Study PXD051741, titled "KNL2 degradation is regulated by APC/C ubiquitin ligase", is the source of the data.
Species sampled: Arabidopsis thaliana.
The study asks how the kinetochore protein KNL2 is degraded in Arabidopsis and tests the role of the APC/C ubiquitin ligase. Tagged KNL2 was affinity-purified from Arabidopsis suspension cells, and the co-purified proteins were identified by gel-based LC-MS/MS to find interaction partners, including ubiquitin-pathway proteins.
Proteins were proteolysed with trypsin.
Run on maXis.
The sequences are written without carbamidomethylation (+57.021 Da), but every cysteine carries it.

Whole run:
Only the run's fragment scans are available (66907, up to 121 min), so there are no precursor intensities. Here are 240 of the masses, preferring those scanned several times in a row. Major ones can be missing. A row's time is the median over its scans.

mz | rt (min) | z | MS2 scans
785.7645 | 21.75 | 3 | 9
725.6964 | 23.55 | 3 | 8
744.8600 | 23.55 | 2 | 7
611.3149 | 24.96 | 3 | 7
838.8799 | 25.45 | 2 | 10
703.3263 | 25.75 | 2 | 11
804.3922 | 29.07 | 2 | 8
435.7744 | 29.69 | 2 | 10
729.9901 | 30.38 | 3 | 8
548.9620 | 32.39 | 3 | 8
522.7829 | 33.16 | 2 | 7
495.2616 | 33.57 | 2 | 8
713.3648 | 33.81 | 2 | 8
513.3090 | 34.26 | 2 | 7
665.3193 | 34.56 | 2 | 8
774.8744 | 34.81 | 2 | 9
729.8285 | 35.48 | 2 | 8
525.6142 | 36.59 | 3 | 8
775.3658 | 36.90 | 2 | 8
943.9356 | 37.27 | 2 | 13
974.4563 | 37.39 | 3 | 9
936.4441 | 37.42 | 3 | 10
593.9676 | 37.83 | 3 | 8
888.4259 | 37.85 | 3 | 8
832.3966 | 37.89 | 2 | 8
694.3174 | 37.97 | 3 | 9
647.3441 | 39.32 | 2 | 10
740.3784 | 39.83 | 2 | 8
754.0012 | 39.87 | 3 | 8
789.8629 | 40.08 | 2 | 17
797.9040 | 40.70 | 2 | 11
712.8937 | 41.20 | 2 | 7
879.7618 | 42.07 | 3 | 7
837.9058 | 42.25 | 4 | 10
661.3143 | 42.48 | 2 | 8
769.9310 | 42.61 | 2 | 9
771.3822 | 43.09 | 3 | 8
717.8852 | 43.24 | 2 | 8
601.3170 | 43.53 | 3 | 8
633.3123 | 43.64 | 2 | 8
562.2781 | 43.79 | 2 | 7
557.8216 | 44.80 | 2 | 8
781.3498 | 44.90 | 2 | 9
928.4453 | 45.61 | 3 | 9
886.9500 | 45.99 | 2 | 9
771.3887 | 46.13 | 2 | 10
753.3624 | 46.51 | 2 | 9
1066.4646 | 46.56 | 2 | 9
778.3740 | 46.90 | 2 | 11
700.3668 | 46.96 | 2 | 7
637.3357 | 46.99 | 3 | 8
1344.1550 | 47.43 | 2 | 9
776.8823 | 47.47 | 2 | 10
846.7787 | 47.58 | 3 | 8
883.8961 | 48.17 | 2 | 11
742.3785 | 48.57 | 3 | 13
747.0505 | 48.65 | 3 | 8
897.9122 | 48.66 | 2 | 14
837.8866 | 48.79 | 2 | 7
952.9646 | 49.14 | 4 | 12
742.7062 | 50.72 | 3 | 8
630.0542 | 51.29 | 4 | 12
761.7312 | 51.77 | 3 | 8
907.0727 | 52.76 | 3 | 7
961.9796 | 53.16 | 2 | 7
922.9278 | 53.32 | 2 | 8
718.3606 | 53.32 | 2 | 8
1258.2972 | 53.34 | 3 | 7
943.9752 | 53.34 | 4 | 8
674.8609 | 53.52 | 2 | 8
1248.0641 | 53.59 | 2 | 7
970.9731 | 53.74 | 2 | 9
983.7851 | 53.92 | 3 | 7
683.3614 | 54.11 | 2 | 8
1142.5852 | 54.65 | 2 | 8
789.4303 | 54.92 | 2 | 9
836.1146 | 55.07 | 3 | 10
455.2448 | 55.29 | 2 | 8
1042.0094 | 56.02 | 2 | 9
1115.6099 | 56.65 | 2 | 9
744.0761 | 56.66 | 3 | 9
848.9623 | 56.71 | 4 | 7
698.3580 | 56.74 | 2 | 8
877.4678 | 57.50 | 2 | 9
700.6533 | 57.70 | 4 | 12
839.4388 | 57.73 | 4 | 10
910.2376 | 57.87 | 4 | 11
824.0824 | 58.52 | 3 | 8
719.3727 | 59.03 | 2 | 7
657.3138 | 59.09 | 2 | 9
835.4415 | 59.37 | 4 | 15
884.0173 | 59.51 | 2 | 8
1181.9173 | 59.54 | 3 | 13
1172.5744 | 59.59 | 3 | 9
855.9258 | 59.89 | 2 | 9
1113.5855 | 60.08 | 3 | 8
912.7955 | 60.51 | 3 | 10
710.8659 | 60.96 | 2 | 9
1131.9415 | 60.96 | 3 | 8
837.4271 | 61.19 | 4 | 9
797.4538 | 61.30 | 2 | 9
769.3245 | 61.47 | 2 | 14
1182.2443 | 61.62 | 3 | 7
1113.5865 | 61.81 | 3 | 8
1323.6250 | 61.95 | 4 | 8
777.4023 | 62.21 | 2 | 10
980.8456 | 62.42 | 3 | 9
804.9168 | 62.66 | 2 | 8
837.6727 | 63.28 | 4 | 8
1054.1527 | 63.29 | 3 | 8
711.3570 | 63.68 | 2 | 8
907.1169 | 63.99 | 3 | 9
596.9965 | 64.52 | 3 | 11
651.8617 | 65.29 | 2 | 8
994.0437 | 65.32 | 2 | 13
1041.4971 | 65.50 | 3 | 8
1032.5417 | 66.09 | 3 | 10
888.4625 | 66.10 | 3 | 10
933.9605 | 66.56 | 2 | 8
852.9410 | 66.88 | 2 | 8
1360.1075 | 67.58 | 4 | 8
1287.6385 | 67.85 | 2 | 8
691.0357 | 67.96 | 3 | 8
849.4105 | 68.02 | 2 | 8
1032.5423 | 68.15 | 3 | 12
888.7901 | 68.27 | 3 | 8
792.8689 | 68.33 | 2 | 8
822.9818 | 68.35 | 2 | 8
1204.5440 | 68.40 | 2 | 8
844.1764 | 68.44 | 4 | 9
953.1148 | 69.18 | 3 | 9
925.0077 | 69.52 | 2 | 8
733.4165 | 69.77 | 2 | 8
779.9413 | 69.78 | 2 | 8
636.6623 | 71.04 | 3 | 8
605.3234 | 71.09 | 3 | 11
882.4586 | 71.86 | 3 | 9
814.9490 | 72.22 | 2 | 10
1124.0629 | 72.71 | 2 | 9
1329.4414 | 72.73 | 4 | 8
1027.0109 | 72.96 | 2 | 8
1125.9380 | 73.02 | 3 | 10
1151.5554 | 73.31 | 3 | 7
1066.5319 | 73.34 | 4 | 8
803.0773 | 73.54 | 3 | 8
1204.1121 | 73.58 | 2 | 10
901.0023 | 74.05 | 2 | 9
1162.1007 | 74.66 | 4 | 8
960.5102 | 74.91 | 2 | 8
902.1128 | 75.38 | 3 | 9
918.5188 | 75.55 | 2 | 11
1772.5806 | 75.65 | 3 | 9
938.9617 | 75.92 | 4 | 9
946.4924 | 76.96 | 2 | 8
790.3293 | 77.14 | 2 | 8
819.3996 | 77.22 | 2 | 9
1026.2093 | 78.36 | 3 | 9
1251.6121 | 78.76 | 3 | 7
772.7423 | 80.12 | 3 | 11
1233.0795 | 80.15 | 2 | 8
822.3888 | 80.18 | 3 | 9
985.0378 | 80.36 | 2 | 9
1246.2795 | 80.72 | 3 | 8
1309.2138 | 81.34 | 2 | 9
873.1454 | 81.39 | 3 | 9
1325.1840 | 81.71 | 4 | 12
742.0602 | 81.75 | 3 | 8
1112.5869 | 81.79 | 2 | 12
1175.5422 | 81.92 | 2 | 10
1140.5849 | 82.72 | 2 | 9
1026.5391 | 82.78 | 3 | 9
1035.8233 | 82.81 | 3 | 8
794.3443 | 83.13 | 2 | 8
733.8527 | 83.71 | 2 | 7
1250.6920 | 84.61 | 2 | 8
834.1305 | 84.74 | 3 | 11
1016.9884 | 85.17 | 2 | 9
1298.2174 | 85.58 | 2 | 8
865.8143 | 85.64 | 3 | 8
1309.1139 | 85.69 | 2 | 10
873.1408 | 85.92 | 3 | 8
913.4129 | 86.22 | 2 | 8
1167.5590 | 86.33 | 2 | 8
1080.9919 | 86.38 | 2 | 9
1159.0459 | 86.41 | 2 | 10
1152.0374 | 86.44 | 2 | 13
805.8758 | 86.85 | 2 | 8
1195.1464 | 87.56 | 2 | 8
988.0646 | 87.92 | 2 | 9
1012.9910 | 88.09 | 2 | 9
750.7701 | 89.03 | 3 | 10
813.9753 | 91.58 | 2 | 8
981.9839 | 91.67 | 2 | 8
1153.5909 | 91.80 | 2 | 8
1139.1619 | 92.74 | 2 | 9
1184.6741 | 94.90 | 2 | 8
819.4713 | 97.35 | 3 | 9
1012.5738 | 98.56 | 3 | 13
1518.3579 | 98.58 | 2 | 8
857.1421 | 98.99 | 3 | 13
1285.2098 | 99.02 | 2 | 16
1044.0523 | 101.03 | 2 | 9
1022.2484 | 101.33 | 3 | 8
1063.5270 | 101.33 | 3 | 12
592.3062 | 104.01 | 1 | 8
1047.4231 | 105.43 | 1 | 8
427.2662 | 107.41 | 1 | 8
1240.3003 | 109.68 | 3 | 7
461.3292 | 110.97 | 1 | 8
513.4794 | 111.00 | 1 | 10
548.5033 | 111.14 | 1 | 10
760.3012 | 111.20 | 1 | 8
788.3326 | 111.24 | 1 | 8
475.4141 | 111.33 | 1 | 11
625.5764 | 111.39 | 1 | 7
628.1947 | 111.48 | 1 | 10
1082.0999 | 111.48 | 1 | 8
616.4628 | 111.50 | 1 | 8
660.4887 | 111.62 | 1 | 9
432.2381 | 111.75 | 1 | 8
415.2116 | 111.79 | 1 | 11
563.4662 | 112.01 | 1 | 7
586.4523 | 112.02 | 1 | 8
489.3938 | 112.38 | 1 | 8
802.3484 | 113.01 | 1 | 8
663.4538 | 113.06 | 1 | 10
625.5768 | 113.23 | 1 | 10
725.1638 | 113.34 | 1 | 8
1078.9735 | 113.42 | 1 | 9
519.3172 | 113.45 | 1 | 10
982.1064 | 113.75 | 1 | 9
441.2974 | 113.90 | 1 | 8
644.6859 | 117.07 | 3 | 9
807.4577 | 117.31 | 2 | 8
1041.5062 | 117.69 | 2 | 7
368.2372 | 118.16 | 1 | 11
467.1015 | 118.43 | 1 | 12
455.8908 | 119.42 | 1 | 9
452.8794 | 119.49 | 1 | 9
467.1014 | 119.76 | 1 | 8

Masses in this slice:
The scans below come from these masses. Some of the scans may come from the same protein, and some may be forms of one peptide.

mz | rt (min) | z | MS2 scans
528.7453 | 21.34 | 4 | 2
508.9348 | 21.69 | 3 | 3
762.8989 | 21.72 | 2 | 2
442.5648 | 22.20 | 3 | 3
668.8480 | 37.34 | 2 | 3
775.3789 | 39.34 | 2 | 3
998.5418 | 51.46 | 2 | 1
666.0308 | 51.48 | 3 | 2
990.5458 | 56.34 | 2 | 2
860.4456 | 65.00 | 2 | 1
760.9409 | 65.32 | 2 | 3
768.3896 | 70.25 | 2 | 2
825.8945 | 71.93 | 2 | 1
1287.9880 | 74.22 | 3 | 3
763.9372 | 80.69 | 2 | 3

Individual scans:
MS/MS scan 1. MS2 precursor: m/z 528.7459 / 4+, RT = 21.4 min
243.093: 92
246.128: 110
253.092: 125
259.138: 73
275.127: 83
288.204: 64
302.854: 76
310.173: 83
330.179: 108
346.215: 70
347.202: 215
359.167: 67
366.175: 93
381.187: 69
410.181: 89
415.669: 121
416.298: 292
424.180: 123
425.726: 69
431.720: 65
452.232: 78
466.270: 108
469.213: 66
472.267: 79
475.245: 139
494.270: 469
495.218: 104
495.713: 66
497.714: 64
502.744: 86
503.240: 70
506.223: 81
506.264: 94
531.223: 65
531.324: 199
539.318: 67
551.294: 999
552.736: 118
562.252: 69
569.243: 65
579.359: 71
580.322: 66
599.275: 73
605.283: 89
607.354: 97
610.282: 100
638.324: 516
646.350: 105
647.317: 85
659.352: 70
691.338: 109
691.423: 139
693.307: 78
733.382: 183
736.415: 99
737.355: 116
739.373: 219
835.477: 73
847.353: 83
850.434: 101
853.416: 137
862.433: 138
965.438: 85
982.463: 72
Peak identities: 416.298 y3, 531.324 y4, 646.350 y5, 733.382 y6, 862.433 y7, 431.720 y7²⁺, 847.353 b7, 424.180 b7²⁺, 497.714 b8²⁺, 552.736 b9-H2O²⁺, 246.128 a2
Sequence: CIHHSPDFQQESDDLRK (confidence 90%)
Source protein: Probable Ufm1-specific protease (At3g48380, Q9STL8)

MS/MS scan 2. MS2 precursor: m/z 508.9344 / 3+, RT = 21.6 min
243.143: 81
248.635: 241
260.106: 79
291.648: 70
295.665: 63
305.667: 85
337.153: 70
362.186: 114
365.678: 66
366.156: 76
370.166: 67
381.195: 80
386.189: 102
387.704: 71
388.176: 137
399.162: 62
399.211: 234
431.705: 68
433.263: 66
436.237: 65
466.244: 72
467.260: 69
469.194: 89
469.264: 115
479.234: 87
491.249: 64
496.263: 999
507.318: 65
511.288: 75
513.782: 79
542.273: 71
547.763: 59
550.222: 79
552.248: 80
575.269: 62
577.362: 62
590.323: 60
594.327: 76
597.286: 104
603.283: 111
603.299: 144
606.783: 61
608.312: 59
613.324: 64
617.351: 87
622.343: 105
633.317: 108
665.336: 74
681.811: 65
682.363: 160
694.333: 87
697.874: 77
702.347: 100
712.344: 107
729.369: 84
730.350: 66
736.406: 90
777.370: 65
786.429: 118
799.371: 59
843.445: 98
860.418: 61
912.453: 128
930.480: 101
Peak identities: 399.211 y3, 496.263 y4, 248.635 y4²⁺, 682.363 y6, 542.273 b4, 730.350 b6, 365.678 b6²⁺, 843.445 b7, 930.480 b8, 381.195 y3-H2O, 479.234 y4-NH3, 665.336 y6-NH3, 633.317 y11-H2O²⁺, 362.186 b3-NH3, 712.344 b6-H2O, 912.453 b8-H2O
Sequence: LQHYTSISVPSHR (confidence 99%)
Source protein: Probable Ufm1-specific protease (At3g48380, Q9STL8)

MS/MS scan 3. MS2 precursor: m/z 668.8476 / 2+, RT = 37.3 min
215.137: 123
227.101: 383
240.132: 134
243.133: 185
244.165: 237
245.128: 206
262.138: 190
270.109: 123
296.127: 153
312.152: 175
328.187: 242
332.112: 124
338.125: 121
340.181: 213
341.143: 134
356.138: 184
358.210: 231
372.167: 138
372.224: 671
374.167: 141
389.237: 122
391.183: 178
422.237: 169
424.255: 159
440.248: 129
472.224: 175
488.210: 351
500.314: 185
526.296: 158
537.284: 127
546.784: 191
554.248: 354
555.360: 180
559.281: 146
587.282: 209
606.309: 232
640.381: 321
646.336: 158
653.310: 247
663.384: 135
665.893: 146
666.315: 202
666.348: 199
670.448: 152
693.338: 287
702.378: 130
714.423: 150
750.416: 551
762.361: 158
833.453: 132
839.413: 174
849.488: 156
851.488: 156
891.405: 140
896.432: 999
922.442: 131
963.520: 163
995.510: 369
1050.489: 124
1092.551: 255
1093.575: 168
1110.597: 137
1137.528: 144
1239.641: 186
Peak identities: 262.138 y2, 391.183 y3, 554.248 y4, 653.310 y5, 839.413 y7, 896.432 y8, 995.510 y9, 1092.551 y10, 546.784 y10²⁺, 243.133 b2, 340.181 b3, 215.137 a2, 440.248 int. PVGSV
Sequence: LEPVGSVVYEDK via the M+2 peak (confidence 99%)
Source protein: Probable Ufm1-specific protease (At3g48380, Q9STL8)

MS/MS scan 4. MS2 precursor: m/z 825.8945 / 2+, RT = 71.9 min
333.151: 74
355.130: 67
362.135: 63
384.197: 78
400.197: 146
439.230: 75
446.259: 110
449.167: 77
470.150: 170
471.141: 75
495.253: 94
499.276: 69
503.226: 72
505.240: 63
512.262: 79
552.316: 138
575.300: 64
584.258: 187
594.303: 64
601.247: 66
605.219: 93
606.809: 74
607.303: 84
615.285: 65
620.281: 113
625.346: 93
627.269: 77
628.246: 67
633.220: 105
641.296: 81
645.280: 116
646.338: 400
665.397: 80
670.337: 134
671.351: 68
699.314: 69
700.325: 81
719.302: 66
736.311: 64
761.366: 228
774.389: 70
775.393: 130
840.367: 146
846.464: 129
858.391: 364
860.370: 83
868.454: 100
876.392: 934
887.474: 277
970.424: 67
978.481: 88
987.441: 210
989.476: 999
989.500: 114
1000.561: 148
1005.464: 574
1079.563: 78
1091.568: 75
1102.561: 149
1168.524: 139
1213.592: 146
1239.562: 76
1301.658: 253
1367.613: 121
Peak identities: 400.197 y3, 499.276 y4, 646.338 y5, 774.389 y6, 887.474 y7, 1000.561 y8, 761.366 y12²⁺, 1005.464 b8, 355.130 b3-H2O, 470.150 b4-H2O, 471.141 b4-NH3, 633.220 b5-H2O, 860.370 b7-NH3, 987.441 b8-H2O, 512.262 int. QFVH
Sequence: ENEDYILQFVHPF (confidence 99%)
Source protein: NAD-capped RNA hydrolase DXO1 (DXO1, Q8RY73)

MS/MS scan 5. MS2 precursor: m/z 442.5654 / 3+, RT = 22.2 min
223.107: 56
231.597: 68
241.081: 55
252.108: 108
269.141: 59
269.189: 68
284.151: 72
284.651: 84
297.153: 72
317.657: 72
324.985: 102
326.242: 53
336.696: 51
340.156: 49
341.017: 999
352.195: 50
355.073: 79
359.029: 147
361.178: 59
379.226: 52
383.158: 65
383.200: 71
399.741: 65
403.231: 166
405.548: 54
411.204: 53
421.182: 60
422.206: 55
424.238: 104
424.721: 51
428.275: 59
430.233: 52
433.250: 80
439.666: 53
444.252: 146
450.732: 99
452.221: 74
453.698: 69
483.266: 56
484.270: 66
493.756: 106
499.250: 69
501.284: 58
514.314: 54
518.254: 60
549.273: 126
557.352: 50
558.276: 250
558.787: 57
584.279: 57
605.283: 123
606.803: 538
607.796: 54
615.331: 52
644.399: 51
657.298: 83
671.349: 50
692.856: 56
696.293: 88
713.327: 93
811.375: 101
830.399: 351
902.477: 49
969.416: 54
Peak identities: 403.231 y3, 518.254 y4, 605.283 y5, 830.399 y7, 493.756 y8²⁺, 558.276 y9²⁺, 606.803 y10²⁺, 549.273 y9-H2O²⁺, 352.195 b6-H2O²⁺
Sequence: LPERPQSDLDR (confidence 99%)
Source protein: NAD-capped RNA hydrolase DXO1 (DXO1, Q8RY73)

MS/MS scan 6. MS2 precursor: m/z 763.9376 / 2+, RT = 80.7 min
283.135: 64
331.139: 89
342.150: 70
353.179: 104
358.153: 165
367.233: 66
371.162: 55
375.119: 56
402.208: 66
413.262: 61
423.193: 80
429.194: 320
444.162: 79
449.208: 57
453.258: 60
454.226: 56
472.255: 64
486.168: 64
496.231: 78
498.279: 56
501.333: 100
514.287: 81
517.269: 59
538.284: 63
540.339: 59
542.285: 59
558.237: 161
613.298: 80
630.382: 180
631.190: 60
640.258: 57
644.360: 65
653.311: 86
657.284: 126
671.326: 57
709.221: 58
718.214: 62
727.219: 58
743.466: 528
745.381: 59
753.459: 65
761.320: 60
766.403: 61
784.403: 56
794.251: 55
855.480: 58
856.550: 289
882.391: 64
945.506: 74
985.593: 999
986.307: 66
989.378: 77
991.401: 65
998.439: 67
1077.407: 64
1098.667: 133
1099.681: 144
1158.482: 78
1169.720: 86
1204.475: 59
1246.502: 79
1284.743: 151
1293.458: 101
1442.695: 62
Peak identities: 630.382 y5, 743.466 y6, 856.550 y7, 985.593 y8, 1098.667 y9, 1169.720 y10, 1284.743 y11, 429.194 b4, 542.285 b5, 671.326 b6, 784.403 b7, 653.311 b6-H2O, 766.403 b7-H2O, 514.287 a5
Sequence: IEDAIEILE(me)QVLK (confidence 55%) / IEDAIEILEQVLK(me) (confidence 20%)
Source protein: Protein KINESIN LIGHT CHAIN-RELATED 1 (KLCR1, O81629), if the peptide is right

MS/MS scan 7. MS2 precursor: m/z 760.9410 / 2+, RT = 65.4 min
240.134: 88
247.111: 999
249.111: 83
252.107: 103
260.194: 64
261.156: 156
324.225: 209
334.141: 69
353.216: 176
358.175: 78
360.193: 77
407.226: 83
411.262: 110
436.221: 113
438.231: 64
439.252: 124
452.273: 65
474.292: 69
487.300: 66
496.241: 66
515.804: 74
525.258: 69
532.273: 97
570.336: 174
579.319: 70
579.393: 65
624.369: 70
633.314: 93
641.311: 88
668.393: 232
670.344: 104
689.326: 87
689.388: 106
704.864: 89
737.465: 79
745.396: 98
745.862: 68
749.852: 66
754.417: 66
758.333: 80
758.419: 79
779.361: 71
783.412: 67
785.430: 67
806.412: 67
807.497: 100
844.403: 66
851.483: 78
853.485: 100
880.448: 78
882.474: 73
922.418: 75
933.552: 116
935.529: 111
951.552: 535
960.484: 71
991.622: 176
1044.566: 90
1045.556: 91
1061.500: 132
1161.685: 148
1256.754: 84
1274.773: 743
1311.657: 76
Peak identities: 247.111 y2, 360.193 y3, 570.336 y5, 853.485 y8, 668.393 b6, 951.552 b9, 1161.685 b11, 1274.773 b12, 515.804 b10-H2O²⁺, 1256.754 b12-H2O, 439.252 int. PLDI
Sequence: TKPLDIPSVPILPM (confidence 70%)
Source protein: Protein LUTEIN DEFICIENT 5, chloroplastic (CYP97A3, Q93VK5), if the peptide is right

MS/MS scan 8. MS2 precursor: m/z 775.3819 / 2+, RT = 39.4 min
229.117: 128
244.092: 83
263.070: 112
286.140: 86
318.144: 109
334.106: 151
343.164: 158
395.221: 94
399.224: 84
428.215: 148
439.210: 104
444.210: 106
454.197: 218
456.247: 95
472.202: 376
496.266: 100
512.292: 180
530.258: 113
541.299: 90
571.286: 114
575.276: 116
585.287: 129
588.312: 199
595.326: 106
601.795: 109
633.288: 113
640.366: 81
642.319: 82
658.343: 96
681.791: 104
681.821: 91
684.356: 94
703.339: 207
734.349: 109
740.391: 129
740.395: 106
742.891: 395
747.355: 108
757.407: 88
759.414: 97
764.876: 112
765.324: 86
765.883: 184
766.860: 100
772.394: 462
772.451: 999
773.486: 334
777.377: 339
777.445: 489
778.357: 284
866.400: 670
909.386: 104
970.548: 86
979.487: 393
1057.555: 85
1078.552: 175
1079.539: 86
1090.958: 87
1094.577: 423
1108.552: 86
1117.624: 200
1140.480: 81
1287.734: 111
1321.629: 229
Peak identities: 588.312 y5, 703.339 y6, 866.400 y7, 979.487 y8, 1078.552 y9, 1321.629 y12, 229.117 b2, 286.140 b3, 343.164 b4, 472.202 b5, 684.356 b7, 571.286 y5-NH3, 454.197 b5-H2O, 444.210 a5, 766.860 p-NH3²⁺, 244.092 int. EGG, 399.224 int. GEVI
Sequence: VEGGEVIYDDQGLR (confidence 99%)
Source protein: NAD-capped RNA hydrolase DXO1 (DXO1, Q8RY73)

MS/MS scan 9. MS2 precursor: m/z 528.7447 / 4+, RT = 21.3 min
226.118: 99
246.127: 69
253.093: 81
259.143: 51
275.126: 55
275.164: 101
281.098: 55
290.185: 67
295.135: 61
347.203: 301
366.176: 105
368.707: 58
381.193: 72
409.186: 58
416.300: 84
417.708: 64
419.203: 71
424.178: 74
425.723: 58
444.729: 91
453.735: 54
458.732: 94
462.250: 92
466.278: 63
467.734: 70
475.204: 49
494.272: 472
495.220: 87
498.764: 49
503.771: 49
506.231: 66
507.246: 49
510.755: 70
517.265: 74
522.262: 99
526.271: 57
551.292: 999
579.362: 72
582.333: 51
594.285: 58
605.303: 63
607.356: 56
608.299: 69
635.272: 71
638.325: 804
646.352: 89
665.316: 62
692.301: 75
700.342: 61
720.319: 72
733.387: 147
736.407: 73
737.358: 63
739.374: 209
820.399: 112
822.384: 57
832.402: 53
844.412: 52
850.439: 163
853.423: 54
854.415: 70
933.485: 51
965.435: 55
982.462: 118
The same precursor as scan 1 and at about the same time. Shared peaks include that scan's b7²⁺, y3, y5 and y6.
Peak identities: 416.300 y3, 646.352 y5, 733.387 y6, 635.272 b5, 424.178 b7²⁺, 844.412 y7-H2O, 246.127 a2
Sequence: CIHHSPDFQQESDDLRK (confidence 90%)
Source protein: Probable Ufm1-specific protease (At3g48380, Q9STL8)

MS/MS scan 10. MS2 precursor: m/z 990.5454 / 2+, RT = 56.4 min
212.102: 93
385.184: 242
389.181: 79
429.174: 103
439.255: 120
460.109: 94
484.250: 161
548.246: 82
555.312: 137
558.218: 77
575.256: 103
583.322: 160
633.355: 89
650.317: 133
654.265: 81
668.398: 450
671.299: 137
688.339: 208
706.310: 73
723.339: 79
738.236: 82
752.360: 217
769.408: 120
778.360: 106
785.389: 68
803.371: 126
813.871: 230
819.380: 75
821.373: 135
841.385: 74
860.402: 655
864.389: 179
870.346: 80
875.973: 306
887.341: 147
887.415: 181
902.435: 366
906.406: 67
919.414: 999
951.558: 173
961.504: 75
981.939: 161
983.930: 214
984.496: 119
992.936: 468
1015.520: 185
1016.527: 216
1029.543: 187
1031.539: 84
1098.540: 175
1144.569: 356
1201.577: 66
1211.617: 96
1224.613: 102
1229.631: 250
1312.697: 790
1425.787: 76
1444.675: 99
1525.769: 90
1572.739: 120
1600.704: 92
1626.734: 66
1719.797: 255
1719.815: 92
Peak identities: 706.310 y6, 1029.543 y9, 1312.697 y12, 1425.787 y13, 875.973 y16²⁺, 555.312 b5, 668.398 b6, 951.558 b9
Sequence: TKPLDIPSVPILPMDTSR (confidence 90%)
Source protein: Protein LUTEIN DEFICIENT 5, chloroplastic (CYP97A3, Q93VK5)

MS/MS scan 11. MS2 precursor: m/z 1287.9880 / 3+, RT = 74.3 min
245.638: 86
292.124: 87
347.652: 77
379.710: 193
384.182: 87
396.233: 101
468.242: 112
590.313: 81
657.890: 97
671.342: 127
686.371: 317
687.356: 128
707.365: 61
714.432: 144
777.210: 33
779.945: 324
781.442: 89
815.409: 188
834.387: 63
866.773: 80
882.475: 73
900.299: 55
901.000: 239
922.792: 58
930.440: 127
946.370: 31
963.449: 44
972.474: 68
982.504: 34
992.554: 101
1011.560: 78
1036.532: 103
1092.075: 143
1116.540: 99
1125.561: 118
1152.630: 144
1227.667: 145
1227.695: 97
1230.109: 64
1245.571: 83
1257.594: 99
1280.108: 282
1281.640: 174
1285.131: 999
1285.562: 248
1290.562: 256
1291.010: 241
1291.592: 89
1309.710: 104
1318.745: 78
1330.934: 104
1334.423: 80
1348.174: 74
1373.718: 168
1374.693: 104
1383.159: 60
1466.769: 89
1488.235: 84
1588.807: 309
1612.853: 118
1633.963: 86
Peak identities: 686.371 y6, 815.409 y7, 930.440 y8, 1116.540 y10, 1245.571 y11, 1125.561 y21²⁺, 1612.853 b15, 1092.075 b21²⁺, 1227.667 b24²⁺, 1373.718 b26²⁺, 1466.769 b28²⁺, 1588.807 b30²⁺, 1488.235 y28-H2O²⁺, 1152.630 b11-H2O
Sequence: IYNKPVPGTTVEEIAGGLTEISAIYESVDEPEEALK (confidence 60%)
Source protein: Protein KINESIN LIGHT CHAIN-RELATED 1 (KLCR1, O81629), if the peptide is right

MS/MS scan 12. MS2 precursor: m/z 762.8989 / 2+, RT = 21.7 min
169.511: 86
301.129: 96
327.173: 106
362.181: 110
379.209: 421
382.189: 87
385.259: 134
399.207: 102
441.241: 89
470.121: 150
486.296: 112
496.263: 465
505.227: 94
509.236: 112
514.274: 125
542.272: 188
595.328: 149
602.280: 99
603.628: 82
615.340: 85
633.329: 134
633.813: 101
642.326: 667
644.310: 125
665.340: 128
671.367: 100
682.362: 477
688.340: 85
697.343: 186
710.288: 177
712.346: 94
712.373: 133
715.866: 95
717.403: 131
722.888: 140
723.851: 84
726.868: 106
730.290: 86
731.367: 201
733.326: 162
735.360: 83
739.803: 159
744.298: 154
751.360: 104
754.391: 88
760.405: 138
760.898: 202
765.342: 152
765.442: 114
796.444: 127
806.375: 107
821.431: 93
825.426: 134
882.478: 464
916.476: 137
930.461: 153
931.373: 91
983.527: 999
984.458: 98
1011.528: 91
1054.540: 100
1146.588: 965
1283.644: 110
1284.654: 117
Same neutral mass as scan 2, in a different charge state and at about the same time. The peaks in common include that scan's b4, b8, y3, y4 and y6.
Peak identities: 399.207 y3, 496.263 y4, 595.328 y5, 682.362 y6, 882.478 y8, 983.527 y9, 1146.588 y10, 1283.644 y11, 642.326 y11²⁺, 379.209 b3, 542.272 b4, 930.461 b8, 665.340 y6-NH3, 633.329 y11-H2O²⁺, 633.813 y11-NH3²⁺, 697.343 y12-H2O²⁺, 362.181 b3-NH3, 712.346 b6-H2O, 825.426 b7-H2O, 1011.528 b9-H2O, 514.274 a4, 754.391 p-NH3²⁺, 301.129 int. HY, 1284.654 y11 M+1
Sequence: LQHYTSISVPSHR (confidence 99%)
Source protein: Probable Ufm1-specific protease (At3g48380, Q9STL8)

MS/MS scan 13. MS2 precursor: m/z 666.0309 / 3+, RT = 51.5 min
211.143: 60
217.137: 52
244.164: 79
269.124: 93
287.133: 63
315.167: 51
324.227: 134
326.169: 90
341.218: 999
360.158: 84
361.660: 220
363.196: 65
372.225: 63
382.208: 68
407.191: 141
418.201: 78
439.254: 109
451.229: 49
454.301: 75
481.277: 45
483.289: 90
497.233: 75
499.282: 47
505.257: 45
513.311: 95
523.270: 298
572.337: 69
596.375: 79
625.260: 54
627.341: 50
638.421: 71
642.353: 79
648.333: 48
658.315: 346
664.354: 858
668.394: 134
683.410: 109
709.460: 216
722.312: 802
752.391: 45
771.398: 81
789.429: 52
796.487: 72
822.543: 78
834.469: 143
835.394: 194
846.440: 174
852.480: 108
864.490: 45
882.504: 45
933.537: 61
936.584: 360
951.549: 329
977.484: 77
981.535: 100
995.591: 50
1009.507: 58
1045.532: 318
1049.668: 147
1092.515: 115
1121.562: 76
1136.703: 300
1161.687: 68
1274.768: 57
Relative to scan 10, this peptide measures about 15.99 Da heavier. Shared peaks include that scan's b6 and b9. Shifted by that mass: scan 10's y6 to 722.312, y9 to 1045.532.
Peak identities: 363.196 y3, 625.260 y5, 722.312 y6, 361.660 y6²⁺, 835.394 y7, 418.201 y7²⁺, 1045.532 y9, 523.270 y9²⁺, 668.394 b6, 852.480 b8, 951.549 b9, 1161.687 b11, 1274.768 b12, 658.315 y6-CH4SO, 771.398 y7-CH4SO, 981.535 y9-CH4SO, 834.469 b8-H2O, 933.537 b9-H2O, 572.337 b11-H2O²⁺, 324.227 int. PIL, 326.169 int. PLD, 439.254 int. PLDI
Sequence: TKPLDIPSVPILPM(ox)DTSR (confidence 90%)
Source protein: Protein LUTEIN DEFICIENT 5, chloroplastic (CYP97A3, Q93VK5)

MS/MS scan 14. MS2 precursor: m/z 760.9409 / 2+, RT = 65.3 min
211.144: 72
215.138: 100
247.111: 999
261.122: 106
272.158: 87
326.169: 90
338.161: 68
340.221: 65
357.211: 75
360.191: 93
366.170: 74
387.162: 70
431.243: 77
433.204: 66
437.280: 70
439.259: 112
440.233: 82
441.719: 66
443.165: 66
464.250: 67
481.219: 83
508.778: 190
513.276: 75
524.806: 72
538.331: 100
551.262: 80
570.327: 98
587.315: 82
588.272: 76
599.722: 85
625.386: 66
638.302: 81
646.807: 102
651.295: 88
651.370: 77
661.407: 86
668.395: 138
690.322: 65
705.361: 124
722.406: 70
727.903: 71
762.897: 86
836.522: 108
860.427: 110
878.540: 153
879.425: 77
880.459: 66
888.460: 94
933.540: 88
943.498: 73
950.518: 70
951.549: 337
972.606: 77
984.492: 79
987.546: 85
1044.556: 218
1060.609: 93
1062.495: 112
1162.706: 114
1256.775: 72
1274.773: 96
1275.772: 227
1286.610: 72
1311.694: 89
Against scan 10, this peptide measures about 459.21 Da lighter. The peaks in common include scan 10's b6 and b9. Moved by the same mass: scan 10's y9 to 570.327 (y5 here).
Peak identities: 247.111 y2, 360.191 y3, 570.327 y5, 668.395 b6, 951.549 b9, 524.806 b10²⁺, 1274.773 b12, 651.370 b6-NH3, 933.540 b9-H2O, 1256.775 b12-H2O, 326.169 int. PLD
Sequence: TKPLDIPSVPILPM (confidence 80%)
Source protein: Protein LUTEIN DEFICIENT 5, chloroplastic (CYP97A3, Q93VK5), if the peptide is right

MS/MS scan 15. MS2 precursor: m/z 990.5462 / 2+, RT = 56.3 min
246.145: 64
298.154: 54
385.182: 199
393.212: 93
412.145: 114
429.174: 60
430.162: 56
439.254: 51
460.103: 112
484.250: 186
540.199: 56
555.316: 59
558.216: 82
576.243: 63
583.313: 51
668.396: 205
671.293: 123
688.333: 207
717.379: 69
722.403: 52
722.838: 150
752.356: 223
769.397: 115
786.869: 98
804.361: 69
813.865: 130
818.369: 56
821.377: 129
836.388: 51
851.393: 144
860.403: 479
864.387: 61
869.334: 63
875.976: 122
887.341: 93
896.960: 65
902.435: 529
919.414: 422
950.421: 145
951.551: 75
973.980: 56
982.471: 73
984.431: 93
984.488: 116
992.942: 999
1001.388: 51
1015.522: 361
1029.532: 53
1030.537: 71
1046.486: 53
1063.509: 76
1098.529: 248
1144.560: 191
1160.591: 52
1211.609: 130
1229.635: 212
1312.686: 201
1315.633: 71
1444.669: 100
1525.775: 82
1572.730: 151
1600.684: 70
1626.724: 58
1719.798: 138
Same precursor as scan 10 and at about the same time. Recurring here: scan 10's b5, b6, b9, y9, y12 and y16²⁺.
Peak identities: 1029.532 y9, 1312.686 y12, 875.976 y16²⁺, 555.316 b5, 668.396 b6, 951.551 b9
Sequence: TKPLDIPSVPILPMDTSR (confidence 60%)
Source protein: Protein LUTEIN DEFICIENT 5, chloroplastic (CYP97A3, Q93VK5), if the peptide is right

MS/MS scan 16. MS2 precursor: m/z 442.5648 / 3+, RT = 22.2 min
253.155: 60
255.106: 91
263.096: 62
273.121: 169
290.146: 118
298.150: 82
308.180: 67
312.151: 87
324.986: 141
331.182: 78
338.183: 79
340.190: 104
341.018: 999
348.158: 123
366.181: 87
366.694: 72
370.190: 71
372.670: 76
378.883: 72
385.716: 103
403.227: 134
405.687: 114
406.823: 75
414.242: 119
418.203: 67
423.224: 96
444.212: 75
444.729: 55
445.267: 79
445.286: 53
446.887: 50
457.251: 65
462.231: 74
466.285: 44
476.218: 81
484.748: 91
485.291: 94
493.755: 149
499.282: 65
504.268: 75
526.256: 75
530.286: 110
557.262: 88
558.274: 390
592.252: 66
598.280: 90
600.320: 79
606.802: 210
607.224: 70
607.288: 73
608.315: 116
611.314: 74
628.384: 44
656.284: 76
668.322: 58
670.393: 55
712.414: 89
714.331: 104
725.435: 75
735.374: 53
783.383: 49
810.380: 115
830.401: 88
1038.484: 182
The same precursor as scan 5 and at about the same time. Shared peaks include scan 5's y3, y7, y8²⁺, y9²⁺ and y10²⁺.
Peak identities: 290.146 y2, 403.227 y3, 830.401 y7, 493.755 y8²⁺, 558.274 y9²⁺, 606.802 y10²⁺, 340.190 b3, 462.231 b8²⁺, 273.121 y2-NH3, 484.748 y8-H2O²⁺, 444.212 int. QSDL, 608.315 int. PERPQ, 656.284 int. PQSDLD
Sequence: LPERPQSDLDR (confidence 99%)
Source protein: NAD-capped RNA hydrolase DXO1 (DXO1, Q8RY73)

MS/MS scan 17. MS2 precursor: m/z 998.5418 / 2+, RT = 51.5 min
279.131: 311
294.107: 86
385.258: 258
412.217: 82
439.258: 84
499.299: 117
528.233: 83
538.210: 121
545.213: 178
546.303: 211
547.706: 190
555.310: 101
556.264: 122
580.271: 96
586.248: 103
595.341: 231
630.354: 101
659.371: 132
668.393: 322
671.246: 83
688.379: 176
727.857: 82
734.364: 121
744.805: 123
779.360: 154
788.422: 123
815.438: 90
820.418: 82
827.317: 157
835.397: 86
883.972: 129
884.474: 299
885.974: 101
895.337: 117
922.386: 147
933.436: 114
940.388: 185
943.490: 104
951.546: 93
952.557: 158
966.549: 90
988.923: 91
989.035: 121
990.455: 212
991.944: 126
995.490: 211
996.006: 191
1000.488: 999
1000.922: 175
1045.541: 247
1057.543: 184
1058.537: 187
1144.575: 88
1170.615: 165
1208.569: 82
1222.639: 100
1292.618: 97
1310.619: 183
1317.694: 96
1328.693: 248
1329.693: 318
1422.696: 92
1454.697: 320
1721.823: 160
Same neutral mass as scan 13, at another charge and at about the same time. Shared peaks include that scan's b6, b9, y7 and y9.
Peak identities: 835.397 y7, 1045.541 y9, 1328.693 y12, 883.972 y16²⁺, 555.310 b5, 668.393 b6, 951.546 b9, 966.549 p-CH4SO²⁺, 1329.693 y12 M+1
Sequence: TKPLDIPSVPILPM(ox)DTSR (confidence 90%)
Source protein: Protein LUTEIN DEFICIENT 5, chloroplastic (CYP97A3, Q93VK5)
Another precursor seems to contribute: SDESFNFINQQSTNPLR, 2+, precursor 998.97. Ions: 385.258 y3, 499.299 y4, 815.438 y7, 827.317 b7, 943.490 y8, 1057.543 y9, 1170.615 y10, 1317.694 y11

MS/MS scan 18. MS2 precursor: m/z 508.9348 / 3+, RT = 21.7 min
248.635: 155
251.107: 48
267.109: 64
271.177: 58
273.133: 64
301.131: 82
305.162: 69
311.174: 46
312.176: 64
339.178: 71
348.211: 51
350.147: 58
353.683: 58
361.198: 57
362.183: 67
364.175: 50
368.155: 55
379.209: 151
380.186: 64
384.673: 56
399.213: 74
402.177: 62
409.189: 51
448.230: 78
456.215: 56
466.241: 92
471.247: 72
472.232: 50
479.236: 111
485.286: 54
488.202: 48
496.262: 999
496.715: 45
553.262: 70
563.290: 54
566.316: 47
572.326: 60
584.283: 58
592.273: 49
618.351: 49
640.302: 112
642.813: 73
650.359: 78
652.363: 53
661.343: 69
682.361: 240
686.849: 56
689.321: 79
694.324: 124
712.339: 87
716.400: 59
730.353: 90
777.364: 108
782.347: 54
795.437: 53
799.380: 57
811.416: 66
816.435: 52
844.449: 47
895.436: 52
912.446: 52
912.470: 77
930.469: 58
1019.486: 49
Same neutral mass as scan 12, at another charge and at about the same time. Recurring here: scan 12's b3, b8, y3, y4 and y6.
Peak identities: 312.176 y2, 399.213 y3, 496.262 y4, 248.635 y4²⁺, 682.361 y6, 795.437 y7, 379.209 b3, 730.353 b6, 930.469 b8, 479.236 y4-NH3, 361.198 b3-H2O, 362.183 b3-NH3, 712.339 b6-H2O, 912.446 b8-H2O, 273.133 int. HY-CO, 301.131 int. HY, 402.177 int. HYT
Sequence: LQHYTSISVPSHR (confidence 99%)
Source protein: Probable Ufm1-specific protease (At3g48380, Q9STL8)

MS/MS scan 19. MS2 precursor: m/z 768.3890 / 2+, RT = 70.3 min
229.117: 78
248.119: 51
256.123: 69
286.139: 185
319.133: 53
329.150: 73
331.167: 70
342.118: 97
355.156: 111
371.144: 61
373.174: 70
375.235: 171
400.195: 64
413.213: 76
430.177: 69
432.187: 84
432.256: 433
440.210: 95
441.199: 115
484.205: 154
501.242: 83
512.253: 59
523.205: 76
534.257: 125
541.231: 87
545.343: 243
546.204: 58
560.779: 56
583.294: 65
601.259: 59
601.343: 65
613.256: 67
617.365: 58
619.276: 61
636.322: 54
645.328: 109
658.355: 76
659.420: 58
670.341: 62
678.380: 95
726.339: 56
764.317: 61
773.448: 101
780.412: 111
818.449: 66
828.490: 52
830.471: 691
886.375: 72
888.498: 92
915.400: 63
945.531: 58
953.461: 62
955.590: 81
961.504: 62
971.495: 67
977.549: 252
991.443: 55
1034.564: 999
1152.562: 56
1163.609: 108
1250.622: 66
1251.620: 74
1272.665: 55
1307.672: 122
Peak identities: 375.235 y3, 432.256 y4, 545.343 y5, 773.448 y7, 830.471 y8, 977.549 y9, 1034.564 y10, 1163.609 y11, 1250.622 y12, 1307.672 y13, 229.117 b2, 286.139 b3, 373.174 b4, 991.443 b10, 645.328 y13-H2O²⁺, 355.156 b4-H2O, 484.205 b5-H2O, 541.231 b6-H2O, 1251.620 y12 M+1
Sequence: DLGSEGFGDLLGSIR (confidence 99%)
Source protein: NAD-capped RNA hydrolase DXO1 (DXO1, Q8RY73)

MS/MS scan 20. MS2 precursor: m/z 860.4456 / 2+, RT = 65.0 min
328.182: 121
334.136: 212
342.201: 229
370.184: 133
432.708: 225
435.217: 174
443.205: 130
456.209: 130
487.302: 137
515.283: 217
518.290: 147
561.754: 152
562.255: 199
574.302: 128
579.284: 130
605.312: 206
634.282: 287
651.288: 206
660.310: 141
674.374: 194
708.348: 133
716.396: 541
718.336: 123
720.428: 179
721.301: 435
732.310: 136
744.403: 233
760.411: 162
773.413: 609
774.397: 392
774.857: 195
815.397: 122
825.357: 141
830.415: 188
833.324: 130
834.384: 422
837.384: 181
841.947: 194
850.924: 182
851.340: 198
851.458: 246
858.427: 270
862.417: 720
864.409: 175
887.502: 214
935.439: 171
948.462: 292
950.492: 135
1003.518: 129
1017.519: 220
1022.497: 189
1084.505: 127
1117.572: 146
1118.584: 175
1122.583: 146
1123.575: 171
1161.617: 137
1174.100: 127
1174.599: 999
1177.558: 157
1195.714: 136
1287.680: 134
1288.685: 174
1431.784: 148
Peak identities: 721.301 y7, 834.384 y8, 1117.572 y11, 1174.599 y12, 1287.680 y13, 334.136 b3, 773.413 b8, 579.284 y12-NH3²⁺, 342.201 int. EVI, 1118.584 y11 M+1, 1288.685 y13 M+1
Sequence: GFEVIGGLIIGDSDAEK (confidence 90%)
Source protein: Probable Ufm1-specific protease (At3g48380, Q9STL8)

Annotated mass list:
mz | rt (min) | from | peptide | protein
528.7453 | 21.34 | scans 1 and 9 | CIHHSPDFQQESDDLRK | At3g48380
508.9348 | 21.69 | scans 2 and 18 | LQHYTSISVPSHR | At3g48380
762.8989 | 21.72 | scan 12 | LQHYTSISVPSHR | At3g48380
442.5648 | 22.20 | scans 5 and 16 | LPERPQSDLDR | DXO1
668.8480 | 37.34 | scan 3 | LEPVGSVVYEDK via the M+2 peak | At3g48380
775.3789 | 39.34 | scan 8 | VEGGEVIYDDQGLR | DXO1
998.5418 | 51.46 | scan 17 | TKPLDIPSVPILPM(ox)DTSR | CYP97A3
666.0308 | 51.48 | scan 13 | TKPLDIPSVPILPM(ox)DTSR | CYP97A3
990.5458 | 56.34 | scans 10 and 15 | TKPLDIPSVPILPMDTSR | CYP97A3
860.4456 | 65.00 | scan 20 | GFEVIGGLIIGDSDAEK | At3g48380
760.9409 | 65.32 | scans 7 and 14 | TKPLDIPSVPILPM (uncertain) | CYP97A3, if the peptide is right
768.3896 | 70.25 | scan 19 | DLGSEGFGDLLGSIR | DXO1
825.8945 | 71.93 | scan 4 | ENEDYILQFVHPF | DXO1
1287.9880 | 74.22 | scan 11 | IYNKPVPGTTVEEIAGGLTEISAIYESVDEPEEALK (uncertain) | KLCR1, if the peptide is right
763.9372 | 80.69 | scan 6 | IEDAIEILE(me)QVLK (uncertain) | KLCR1, if the peptide is right

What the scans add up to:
- Scans 1, 2, 3, 9, 12, 18 and 20: 4 peptides of Probable Ufm1-specific protease (At3g48380, Q9STL8). These scans cover residues 47-63, 68-84, 136-147 and 486-498 of its 645 residues.
- Scans 4, 5, 8, 16 and 19: 4 peptides of NAD-capped RNA hydrolase DXO1 (DXO1, Q8RY73). These scans cover residues 229-242, 268-282, 332-342 and 499-511 of its 544 residues.